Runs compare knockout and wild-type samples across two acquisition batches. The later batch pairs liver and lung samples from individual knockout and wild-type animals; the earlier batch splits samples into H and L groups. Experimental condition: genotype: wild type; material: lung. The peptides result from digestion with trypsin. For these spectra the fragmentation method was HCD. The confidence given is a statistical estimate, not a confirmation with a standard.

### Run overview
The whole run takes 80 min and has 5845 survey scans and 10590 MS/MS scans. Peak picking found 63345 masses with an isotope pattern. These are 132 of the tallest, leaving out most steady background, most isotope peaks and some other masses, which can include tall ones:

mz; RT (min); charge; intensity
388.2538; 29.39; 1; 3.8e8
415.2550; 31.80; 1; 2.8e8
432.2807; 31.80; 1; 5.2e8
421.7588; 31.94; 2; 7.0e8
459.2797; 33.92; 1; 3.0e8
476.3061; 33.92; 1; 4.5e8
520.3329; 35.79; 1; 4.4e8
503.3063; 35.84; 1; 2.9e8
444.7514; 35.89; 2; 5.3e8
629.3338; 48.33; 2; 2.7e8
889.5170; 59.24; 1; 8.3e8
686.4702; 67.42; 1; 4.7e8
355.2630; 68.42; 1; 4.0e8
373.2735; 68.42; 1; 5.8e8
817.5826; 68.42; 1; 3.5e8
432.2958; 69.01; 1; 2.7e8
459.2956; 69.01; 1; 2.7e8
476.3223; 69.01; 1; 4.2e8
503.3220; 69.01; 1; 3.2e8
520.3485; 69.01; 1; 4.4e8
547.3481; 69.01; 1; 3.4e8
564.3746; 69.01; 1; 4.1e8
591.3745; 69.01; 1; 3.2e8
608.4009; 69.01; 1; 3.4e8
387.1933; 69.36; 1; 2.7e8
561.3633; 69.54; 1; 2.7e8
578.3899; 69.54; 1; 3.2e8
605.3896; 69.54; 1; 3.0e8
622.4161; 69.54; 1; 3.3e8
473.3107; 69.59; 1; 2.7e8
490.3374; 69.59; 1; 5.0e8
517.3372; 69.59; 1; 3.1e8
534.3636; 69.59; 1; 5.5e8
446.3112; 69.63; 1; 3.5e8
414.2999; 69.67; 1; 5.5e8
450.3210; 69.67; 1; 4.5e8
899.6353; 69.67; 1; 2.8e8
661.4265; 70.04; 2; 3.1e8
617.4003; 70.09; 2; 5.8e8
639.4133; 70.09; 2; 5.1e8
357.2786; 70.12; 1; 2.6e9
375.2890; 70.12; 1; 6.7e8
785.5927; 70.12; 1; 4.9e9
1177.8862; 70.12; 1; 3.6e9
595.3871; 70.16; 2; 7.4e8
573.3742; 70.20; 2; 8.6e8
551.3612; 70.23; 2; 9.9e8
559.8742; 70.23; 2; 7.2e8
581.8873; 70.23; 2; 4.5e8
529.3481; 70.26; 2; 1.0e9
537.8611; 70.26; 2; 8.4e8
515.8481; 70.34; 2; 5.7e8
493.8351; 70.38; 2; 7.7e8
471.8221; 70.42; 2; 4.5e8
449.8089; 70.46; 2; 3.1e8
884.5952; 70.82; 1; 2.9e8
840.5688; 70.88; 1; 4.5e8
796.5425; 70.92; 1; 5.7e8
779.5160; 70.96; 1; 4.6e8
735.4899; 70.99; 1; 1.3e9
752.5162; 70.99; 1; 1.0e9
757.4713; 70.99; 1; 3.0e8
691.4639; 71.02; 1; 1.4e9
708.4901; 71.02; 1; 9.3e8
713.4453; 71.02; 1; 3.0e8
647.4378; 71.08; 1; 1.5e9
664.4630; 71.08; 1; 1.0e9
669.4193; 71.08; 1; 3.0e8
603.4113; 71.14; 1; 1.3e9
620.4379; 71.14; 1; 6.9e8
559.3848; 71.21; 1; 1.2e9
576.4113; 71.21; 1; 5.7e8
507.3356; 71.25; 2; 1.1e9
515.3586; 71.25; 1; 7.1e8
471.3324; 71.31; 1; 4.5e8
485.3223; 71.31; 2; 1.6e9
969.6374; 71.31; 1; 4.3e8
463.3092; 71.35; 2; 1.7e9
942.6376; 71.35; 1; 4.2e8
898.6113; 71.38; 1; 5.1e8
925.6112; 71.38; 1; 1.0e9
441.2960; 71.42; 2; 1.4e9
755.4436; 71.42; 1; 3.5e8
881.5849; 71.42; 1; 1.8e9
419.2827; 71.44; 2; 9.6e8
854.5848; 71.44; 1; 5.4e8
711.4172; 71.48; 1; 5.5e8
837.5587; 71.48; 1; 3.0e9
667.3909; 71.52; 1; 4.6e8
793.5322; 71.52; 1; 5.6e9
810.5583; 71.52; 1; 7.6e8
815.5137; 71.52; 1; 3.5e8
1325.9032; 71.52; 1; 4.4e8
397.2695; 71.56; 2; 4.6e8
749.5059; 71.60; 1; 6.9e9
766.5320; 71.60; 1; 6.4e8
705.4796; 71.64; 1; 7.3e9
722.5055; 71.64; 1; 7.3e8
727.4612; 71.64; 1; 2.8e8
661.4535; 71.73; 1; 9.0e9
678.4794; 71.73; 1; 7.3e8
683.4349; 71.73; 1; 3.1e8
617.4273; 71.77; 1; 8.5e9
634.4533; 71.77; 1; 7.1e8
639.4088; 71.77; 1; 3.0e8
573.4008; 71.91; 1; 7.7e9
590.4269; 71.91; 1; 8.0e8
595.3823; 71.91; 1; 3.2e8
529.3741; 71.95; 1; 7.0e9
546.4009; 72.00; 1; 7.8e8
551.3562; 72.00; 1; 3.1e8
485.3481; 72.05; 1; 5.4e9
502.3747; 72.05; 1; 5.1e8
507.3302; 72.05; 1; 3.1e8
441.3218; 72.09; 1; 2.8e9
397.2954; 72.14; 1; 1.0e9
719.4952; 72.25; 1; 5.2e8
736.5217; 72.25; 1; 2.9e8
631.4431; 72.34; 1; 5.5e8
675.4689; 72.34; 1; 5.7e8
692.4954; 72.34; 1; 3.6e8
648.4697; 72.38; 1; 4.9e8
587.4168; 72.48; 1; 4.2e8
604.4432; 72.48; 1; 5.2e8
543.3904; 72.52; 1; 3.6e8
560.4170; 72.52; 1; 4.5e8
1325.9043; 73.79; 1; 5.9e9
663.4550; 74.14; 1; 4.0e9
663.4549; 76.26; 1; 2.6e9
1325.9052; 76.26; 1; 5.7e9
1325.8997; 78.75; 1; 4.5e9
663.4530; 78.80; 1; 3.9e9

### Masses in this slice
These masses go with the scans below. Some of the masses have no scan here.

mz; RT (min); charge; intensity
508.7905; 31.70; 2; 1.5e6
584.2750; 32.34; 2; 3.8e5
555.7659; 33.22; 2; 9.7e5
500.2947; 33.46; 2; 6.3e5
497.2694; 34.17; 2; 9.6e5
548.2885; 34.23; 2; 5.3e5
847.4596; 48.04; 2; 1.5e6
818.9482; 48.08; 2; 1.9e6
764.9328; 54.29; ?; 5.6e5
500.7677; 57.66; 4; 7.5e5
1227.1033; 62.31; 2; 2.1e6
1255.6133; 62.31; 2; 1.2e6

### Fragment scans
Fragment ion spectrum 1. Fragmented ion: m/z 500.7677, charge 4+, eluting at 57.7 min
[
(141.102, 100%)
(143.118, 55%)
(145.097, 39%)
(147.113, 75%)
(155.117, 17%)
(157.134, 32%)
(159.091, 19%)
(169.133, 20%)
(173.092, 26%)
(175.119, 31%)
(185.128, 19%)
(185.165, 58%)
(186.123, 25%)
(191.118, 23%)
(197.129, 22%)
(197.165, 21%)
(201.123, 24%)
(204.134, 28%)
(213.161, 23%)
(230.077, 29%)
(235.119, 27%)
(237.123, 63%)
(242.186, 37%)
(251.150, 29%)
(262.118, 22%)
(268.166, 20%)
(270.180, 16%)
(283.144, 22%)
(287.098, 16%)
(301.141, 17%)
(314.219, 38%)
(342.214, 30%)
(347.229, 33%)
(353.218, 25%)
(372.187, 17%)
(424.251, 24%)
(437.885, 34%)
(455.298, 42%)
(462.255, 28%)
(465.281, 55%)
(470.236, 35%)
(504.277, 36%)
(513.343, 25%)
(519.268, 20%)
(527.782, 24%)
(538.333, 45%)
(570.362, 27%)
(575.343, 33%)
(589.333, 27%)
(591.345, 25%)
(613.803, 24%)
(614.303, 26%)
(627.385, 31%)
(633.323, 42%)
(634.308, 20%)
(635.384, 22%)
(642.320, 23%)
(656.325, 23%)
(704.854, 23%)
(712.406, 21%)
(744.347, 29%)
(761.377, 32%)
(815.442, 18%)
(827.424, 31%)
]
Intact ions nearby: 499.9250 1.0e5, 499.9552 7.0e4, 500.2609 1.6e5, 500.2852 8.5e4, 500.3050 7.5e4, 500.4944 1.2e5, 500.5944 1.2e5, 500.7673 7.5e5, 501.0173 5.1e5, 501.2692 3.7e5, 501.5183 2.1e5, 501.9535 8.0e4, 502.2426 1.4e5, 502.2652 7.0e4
Labelled peaks:
147.113 y1
347.229 y3
462.255 y4
575.343 y5
712.406 y6
527.782 y9^2
642.320 y11^2
186.123 b1
570.362 b5
827.424 b14^2
242.186 y2-H2O
519.268 y9-NH3^2
268.166 b2-NH3
704.854 b12-NH3^2
761.377 b13-NH3^2
First choice: (cam)-KVITAFNDDLNHLDSLK - 0.65 / K(cam)VITAFNDDLNHLDSLK - 0.05 / anything else - 0.30

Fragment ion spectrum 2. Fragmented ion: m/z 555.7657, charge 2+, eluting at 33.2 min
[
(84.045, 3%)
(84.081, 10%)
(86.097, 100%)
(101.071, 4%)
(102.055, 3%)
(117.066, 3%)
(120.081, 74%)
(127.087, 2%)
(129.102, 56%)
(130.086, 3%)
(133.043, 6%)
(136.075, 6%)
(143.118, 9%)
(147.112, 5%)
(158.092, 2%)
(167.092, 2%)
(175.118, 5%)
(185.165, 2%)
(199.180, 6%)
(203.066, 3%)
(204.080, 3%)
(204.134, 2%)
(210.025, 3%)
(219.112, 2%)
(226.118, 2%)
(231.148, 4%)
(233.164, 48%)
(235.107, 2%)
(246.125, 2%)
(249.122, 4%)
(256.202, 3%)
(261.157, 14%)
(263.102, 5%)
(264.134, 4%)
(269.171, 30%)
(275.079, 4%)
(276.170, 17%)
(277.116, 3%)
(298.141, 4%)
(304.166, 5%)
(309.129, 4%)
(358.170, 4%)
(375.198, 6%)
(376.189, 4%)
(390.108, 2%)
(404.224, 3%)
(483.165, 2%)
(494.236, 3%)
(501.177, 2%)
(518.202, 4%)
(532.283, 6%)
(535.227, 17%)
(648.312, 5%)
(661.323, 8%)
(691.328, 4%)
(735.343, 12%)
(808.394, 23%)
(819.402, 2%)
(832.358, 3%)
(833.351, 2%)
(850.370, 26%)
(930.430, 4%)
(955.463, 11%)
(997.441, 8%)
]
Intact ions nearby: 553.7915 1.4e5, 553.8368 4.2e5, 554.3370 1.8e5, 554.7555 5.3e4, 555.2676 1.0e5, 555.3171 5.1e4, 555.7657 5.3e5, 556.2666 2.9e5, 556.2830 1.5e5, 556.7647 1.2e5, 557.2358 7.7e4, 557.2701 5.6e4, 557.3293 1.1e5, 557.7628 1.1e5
Labelled peaks:
147.112 y1
375.198 y3
535.227 y4
648.312 y5
735.343 y6
997.441 y8
261.157 b2
376.189 b3
850.370 b7
129.102 y1-H2O
130.086 y1-NH3
518.202 y4-NH3
358.170 b3-H2O
832.358 b7-H2O
833.351 b7-NH3
233.164 a2
203.066 internal-DS
235.107 internal-FD-CO
263.102 internal-FD
275.079 internal-C(cam)N
84.081 imm(K-NH3)
86.097 imm(L/I)
120.081 imm(F)
133.043 imm(C(cam))
First choice: LFDSIC(cam)NNK - 0.99

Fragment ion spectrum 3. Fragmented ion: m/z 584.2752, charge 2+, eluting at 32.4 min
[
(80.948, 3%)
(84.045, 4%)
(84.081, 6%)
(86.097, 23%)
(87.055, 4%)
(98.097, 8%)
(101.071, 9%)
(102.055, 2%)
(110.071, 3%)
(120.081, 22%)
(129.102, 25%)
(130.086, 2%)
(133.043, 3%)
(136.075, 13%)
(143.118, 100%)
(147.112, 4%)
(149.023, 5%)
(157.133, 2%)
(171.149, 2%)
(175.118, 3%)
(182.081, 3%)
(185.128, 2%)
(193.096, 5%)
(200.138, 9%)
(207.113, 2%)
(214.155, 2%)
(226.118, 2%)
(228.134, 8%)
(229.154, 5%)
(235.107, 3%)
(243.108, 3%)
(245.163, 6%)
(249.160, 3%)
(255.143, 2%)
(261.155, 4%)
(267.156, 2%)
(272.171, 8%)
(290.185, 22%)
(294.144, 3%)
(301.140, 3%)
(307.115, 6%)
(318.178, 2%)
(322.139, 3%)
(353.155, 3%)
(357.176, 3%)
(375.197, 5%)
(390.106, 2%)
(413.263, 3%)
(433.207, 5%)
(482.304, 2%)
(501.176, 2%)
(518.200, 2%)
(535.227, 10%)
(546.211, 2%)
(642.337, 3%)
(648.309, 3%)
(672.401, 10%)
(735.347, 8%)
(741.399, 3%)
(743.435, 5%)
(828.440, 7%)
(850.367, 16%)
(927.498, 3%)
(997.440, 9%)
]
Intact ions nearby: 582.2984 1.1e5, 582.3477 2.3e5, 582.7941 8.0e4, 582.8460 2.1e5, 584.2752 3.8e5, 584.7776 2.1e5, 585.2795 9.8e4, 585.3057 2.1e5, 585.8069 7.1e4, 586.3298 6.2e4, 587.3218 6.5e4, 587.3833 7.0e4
Relative to scan 2, this peptide measures about 57.02 Da heavier. Recurring here: scan 2's y1, y3, y4, y5, y6 and y8. Shifted by that mass: scan 2's b2 to 318.178, b3 to 433.207.
Labelled peaks:
147.112 y1
261.155 y2
375.197 y3
535.227 y4
648.309 y5
735.347 y6
850.367 y7
997.440 y8
318.178 b2
433.207 b3
129.102 y1-H2O
130.086 y1-NH3
518.200 y4-NH3
143.118 a1
290.185 a2
84.081 imm(K-NH3)
86.097 imm(L/I)
87.055 imm(N)
120.081 imm(F)
133.043 imm(C(cam))
First choice: (cam)-LFDSIC(cam)NNK - 0.90

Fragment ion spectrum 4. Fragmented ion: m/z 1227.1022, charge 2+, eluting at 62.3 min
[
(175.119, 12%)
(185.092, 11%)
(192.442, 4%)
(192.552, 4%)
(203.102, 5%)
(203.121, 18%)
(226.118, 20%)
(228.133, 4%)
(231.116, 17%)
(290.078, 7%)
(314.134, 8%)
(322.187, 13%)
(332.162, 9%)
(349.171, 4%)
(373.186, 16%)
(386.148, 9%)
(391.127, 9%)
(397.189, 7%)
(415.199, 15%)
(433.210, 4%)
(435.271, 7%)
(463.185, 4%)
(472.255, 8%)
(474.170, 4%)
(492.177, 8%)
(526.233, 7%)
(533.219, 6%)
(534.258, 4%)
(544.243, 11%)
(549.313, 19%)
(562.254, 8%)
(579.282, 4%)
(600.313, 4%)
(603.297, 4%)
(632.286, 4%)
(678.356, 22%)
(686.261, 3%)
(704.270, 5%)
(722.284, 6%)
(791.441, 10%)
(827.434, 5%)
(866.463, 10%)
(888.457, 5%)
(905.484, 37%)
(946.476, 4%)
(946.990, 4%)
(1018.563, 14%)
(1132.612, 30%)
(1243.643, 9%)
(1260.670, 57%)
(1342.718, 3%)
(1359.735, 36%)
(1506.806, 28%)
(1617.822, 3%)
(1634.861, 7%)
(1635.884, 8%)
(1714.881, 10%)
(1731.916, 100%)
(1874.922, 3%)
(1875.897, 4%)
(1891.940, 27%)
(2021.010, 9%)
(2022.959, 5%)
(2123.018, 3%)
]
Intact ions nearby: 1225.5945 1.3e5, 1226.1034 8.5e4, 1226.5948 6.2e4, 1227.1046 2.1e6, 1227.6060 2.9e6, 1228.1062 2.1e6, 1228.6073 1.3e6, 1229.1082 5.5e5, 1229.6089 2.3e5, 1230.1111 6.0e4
Labelled peaks:
175.119 y1
322.187 y2
435.271 y3
549.313 y4
678.356 y5
791.441 y6
905.484 y7
1018.563 y8
1132.612 y9
1260.670 y10
1359.735 y11
1506.806 y12
1634.861 y13
1731.916 y14
866.463 y14^2
1891.940 y15
946.476 y15^2
231.116 b2
332.162 b3
433.210 b4
562.254 b5
722.284 b6
888.457 y7-NH3
1243.643 y10-NH3
1342.718 y11-NH3
1714.881 y14-NH3
1874.922 y15-NH3
415.199 b4-H2O
544.243 b5-H2O
704.270 b6-H2O
203.121 a2
534.258 a5
185.092 internal-TT-H2O
203.102 internal-TT
226.118 internal-PQ
228.133 internal-VQ
290.078 internal-EC(cam)
373.186 internal-PQF
386.148 internal-C(cam)PQ
391.127 internal-TEC(cam)
472.255 internal-PQFV
492.177 internal-TTEC(cam)
533.219 internal-C(cam)PQF
600.313 internal-PQFVQ
First choice: MVTTEC(cam)PQFVQNINIENLFR - 0.99

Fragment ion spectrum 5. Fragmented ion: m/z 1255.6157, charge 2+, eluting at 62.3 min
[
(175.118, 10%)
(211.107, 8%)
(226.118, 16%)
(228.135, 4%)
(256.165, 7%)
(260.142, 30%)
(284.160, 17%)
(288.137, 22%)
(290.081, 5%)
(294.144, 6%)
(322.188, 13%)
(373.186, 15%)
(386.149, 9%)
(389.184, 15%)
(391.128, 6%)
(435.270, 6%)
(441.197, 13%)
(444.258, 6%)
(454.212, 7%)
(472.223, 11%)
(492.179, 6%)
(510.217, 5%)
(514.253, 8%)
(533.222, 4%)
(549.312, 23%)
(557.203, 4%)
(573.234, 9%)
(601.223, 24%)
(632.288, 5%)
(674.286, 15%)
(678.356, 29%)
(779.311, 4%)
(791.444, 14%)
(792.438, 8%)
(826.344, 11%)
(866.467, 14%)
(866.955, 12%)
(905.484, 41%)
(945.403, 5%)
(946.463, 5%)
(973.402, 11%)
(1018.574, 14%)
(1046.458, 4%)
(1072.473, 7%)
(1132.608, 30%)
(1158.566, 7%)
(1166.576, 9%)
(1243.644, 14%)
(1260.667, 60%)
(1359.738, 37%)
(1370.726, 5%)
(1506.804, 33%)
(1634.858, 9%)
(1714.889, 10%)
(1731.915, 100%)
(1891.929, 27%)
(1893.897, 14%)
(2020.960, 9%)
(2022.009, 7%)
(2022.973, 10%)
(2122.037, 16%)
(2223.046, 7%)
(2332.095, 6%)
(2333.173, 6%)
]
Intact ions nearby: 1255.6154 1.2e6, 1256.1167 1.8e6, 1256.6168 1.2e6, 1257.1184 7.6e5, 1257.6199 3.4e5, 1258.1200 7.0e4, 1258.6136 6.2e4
Compared with scan 4, the neutral mass is about 57.03 Da heavier. The peaks in common include scan 4's y10, y11, y12, y13, y14, y14^2, y15 and y15^2. Moved by the same mass: scan 4's b2 to 288.137, b3 to 389.184, b6 to 779.311.
Labelled peaks:
175.118 y1
322.188 y2
435.270 y3
549.312 y4
678.356 y5
791.444 y6
905.484 y7
1018.574 y8
1132.608 y9
1260.667 y10
1359.738 y11
1506.804 y12
1634.858 y13
1731.915 y14
866.467 y14^2
1891.929 y15
946.463 y15^2
2020.960 y16
2122.037 y17
288.137 b2
389.184 b3
779.311 b6
1243.644 y10-NH3
1714.889 y14-NH3
472.223 b4-H2O
260.142 a2
226.118 internal-PQ
228.135 internal-VQ
290.081 internal-EC(cam)
373.186 internal-PQF
386.149 internal-C(cam)PQ
391.128 internal-TEC(cam)
492.179 internal-TTEC(cam)
First choice: (cam)-MVTTEC(cam)PQFVQNINIENLFR - 0.65 / anything else - 0.35

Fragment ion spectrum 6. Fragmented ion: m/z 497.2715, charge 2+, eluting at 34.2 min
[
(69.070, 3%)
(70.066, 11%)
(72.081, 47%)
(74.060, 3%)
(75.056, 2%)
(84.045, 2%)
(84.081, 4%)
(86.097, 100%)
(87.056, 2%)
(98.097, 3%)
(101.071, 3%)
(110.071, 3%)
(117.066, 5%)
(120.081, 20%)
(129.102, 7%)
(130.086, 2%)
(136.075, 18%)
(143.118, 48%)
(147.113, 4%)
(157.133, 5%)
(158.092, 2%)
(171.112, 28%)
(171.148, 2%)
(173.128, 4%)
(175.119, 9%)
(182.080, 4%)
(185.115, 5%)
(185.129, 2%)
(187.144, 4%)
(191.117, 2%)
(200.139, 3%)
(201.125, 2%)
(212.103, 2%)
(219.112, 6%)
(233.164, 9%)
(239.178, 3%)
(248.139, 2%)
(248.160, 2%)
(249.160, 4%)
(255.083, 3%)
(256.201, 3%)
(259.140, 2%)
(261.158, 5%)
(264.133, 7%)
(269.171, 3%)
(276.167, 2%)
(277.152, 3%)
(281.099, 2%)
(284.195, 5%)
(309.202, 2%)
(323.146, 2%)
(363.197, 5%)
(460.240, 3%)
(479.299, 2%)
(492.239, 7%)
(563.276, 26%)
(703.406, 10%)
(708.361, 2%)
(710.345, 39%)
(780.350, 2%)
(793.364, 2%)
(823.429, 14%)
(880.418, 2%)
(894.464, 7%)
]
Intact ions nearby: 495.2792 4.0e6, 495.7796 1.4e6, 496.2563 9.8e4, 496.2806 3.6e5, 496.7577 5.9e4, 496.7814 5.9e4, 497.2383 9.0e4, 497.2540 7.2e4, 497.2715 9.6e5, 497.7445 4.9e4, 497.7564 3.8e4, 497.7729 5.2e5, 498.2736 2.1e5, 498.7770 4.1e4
Labelled peaks:
175.119 y1
276.167 y2
363.197 y3
492.239 y4
563.276 y5
710.345 y6
823.429 y7
894.464 y8
171.112 b2
284.195 b3
158.092 y1-NH3
259.140 y2-NH3
143.118 a2
256.201 a3
157.133 internal-AI-CO
185.129 internal-AI
191.117 internal-FA-CO
219.112 internal-FA
233.164 internal-IF-CO
261.158 internal-IF
72.081 imm(V)
74.060 imm(T)
84.045 imm(E-H2O)
86.097 imm(L/I)
120.081 imm(F)
First choice: VAIFAESTR - 0.98

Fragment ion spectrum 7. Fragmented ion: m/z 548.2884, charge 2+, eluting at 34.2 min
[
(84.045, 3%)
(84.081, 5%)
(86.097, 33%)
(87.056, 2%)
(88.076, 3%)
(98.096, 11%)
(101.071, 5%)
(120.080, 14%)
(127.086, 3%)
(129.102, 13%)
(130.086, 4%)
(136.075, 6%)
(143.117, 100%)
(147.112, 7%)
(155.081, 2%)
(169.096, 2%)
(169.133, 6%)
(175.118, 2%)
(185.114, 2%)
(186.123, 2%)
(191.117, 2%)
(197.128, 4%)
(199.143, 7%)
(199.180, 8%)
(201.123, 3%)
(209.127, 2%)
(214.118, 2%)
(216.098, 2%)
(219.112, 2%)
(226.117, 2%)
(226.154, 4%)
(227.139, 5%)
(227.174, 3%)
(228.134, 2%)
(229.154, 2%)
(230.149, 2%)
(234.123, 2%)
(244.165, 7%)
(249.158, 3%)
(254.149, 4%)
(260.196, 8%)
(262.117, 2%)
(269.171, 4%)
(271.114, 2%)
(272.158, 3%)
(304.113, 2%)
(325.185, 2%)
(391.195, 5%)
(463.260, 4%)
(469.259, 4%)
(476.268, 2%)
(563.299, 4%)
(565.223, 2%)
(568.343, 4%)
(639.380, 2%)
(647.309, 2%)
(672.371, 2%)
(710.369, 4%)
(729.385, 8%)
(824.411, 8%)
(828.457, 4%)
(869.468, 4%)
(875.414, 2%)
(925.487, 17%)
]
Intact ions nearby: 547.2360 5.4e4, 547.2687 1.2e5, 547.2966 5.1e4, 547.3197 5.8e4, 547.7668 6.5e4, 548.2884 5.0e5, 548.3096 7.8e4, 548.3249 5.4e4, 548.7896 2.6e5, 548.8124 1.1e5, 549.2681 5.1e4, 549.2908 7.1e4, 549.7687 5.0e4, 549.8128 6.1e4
Labelled peaks:
147.112 y1
260.196 y2
476.268 y4
563.299 y5
710.369 y6
824.411 y7
272.158 b2
129.102 y1-H2O
130.086 y1-NH3
254.149 b2-H2O
143.117 a1
244.165 a2
216.098 internal-TN
234.123 internal-NF-CO
262.117 internal-NF
304.113 internal-STD
84.081 imm(K-NH3)
86.097 imm(L/I)
87.056 imm(N)
120.080 imm(F)
First choice: (cam)-ITNFSTDIK - 0.75 / anything else - 0.25

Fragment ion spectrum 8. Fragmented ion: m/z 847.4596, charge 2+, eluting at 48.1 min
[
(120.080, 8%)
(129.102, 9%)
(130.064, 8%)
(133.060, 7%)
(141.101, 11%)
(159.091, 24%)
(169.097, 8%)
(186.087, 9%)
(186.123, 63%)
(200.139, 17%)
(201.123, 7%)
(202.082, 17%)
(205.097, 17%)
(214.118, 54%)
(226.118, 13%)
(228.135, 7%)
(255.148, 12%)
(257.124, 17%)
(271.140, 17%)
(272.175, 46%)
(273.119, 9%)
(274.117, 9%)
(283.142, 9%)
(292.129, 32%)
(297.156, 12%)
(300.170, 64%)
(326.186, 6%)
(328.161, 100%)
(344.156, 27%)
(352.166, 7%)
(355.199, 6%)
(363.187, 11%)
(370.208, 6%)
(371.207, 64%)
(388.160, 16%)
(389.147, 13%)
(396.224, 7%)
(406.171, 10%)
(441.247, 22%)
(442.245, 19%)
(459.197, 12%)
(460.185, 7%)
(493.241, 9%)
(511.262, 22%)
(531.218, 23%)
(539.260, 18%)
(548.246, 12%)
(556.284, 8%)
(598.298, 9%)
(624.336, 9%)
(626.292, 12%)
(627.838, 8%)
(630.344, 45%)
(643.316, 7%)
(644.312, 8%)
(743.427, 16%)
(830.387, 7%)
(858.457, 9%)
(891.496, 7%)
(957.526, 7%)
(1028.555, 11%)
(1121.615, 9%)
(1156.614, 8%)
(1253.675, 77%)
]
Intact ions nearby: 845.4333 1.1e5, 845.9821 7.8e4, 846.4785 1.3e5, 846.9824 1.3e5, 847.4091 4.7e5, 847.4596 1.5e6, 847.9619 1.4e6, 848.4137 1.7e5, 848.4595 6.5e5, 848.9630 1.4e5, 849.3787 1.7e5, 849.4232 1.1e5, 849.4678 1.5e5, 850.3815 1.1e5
Labelled peaks:
363.187 y3
630.344 y6
743.427 y7
858.457 y8
957.526 y9
1028.555 y10
1156.614 y12
1253.675 y13
214.118 b2
328.161 b3
441.247 b4
129.102 y1-H2O
186.123 a2
300.170 a3
141.101 internal-PA-CO
169.097 internal-PA
200.139 internal-NL-CO
226.118 internal-PGA
228.135 internal-NL
297.156 internal-PGAA
355.199 internal-PAVS
396.224 internal-PGAAV
First choice: (cam)-GVNLPGAAVDLPAVSEK - 0.75 / anything else - 0.25

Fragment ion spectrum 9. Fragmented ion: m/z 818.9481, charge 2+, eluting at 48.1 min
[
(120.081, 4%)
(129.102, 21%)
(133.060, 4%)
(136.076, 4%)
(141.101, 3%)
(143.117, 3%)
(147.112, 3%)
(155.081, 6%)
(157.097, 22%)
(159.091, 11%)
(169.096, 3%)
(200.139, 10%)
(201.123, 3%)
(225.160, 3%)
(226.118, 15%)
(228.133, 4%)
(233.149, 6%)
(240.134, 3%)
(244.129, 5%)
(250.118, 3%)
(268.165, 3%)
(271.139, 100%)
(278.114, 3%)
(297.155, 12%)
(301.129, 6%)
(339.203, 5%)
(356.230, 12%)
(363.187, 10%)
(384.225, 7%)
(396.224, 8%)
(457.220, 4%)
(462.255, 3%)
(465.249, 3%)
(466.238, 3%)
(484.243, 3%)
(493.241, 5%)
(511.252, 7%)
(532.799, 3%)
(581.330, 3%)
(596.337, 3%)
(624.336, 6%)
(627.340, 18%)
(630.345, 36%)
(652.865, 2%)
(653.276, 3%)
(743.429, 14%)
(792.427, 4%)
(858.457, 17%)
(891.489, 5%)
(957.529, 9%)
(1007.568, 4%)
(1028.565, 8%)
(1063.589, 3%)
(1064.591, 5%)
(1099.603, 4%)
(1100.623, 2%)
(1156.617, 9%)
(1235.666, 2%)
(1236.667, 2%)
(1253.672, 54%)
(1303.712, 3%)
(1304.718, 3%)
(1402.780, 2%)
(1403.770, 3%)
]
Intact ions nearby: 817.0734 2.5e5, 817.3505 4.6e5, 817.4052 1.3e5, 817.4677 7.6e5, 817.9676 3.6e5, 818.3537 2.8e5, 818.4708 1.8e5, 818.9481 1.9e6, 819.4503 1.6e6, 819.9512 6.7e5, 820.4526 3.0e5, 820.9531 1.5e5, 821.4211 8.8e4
Labelled peaks:
147.112 y1
363.187 y3
462.255 y4
630.345 y6
743.429 y7
858.457 y8
957.529 y9
1028.565 y10
1099.603 y11
1156.617 y12
1253.672 y13
627.340 y13^2
157.097 b2
271.139 b3
384.225 b4
1235.666 y13-H2O
129.102 a2
356.230 a4
141.101 internal-PA-CO
155.081 internal-PG
169.096 internal-PA
200.139 internal-NL-CO
226.118 internal-PGA
228.133 internal-NL
268.165 internal-LPG
297.155 internal-PGAA
339.203 internal-LPGA
396.224 internal-PGAAV
484.243 internal-PAVSE
511.252 internal-PGAAVD
1236.667 y13-H2O+i
First choice: GVNLPGAAVDLPAVSEK - 0.99

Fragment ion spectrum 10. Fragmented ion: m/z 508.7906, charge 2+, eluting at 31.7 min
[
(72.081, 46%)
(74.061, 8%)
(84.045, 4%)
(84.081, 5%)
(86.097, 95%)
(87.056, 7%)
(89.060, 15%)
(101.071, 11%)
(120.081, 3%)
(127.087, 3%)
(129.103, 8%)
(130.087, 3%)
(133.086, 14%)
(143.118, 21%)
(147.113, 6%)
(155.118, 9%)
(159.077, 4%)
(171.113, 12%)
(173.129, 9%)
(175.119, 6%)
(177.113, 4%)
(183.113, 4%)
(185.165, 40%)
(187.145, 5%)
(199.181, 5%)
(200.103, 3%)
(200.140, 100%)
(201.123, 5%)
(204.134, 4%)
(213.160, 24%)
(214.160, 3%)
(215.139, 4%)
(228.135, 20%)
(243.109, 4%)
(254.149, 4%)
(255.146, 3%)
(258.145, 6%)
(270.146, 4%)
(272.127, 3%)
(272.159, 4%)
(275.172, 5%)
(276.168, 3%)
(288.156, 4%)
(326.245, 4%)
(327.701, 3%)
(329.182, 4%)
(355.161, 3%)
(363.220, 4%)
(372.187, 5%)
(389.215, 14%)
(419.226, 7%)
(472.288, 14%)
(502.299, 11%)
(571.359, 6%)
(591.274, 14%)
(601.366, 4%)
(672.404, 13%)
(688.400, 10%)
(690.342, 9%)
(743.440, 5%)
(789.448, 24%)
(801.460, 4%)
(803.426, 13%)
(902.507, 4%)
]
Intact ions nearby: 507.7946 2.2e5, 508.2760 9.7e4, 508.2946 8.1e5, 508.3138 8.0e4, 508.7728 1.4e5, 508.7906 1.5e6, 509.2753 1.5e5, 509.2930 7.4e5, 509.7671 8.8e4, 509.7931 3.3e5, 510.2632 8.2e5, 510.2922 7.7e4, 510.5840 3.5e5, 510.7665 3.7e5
Labelled peaks:
147.113 y1
275.172 y2
389.215 y3
502.299 y4
601.366 y5
688.400 y6
789.448 y7
228.135 b2
329.182 b3
129.103 y1-H2O
130.087 y1-NH3
258.145 y2-NH3
372.187 y3-NH3
87.056 a1
200.140 a2
185.165 internal-VI-CO
187.145 internal-LT-CO
213.160 internal-VI
215.139 internal-LT
243.109 internal-NQ
270.146 internal-TSV-H2O
288.156 internal-TSV
72.081 imm(V)
74.061 imm(T)
84.045 imm(Q-NH3)
84.081 imm(K-NH3)
86.097 imm(L/I)
101.071 imm(Q)
First choice: (cam)-GLTSVINQK - 0.70 / anything else - 0.30

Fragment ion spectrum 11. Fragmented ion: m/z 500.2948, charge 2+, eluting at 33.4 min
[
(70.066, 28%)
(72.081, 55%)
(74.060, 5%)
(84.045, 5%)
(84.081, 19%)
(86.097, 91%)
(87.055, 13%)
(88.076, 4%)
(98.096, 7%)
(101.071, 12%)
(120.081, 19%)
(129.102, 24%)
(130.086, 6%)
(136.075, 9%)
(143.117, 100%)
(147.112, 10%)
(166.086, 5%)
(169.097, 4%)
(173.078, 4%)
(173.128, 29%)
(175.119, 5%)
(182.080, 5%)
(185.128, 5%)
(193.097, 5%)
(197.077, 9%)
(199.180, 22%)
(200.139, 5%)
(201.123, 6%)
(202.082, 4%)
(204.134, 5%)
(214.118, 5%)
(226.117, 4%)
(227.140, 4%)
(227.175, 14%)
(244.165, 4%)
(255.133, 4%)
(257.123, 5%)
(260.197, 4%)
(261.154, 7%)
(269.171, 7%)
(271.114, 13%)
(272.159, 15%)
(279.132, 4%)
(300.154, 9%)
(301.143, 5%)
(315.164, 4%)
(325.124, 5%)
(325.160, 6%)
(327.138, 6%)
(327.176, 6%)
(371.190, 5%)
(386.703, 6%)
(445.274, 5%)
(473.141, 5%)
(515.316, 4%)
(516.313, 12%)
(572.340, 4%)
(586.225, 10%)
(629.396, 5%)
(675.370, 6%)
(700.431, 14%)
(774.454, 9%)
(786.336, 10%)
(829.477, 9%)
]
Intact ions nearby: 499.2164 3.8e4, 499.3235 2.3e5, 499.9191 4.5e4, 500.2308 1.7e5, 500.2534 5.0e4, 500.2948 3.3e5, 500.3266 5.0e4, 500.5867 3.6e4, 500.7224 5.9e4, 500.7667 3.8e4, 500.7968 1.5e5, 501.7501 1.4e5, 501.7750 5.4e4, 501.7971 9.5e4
Labelled peaks:
147.112 y1
260.197 y2
445.274 y4
516.313 y5
629.396 y6
700.431 y7
829.477 y8
300.154 b2
371.190 b3
129.102 y1-H2O
130.086 y1-NH3
143.117 a1
272.159 a2
257.123 internal-AGQ
84.045 imm(E-H2O)
84.081 imm(K-NH3)
86.097 imm(L/I)
101.071 imm(Q)
First choice: (cam)-LEAIAGQLK - 0.75 / anything else - 0.25

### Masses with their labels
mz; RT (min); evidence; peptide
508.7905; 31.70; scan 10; (cam)-GLTSVINQK (uncertain)
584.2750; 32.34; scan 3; (cam)-LFDSIC(cam)NNK
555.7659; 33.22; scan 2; LFDSIC(cam)NNK
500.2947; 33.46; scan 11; (cam)-LEAIAGQLK (uncertain)
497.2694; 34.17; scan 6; VAIFAESTR
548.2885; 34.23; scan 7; (cam)-ITNFSTDIK (uncertain)
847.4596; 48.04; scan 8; (cam)-GVNLPGAAVDLPAVSEK (uncertain)
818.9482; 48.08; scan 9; GVNLPGAAVDLPAVSEK
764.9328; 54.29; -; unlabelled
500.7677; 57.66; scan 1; (cam)-KVITAFNDDLNHLDSLK (uncertain)
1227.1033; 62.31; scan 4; MVTTEC(cam)PQFVQNINIENLFR
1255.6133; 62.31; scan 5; (cam)-MVTTEC(cam)PQFVQNINIENLFR (uncertain)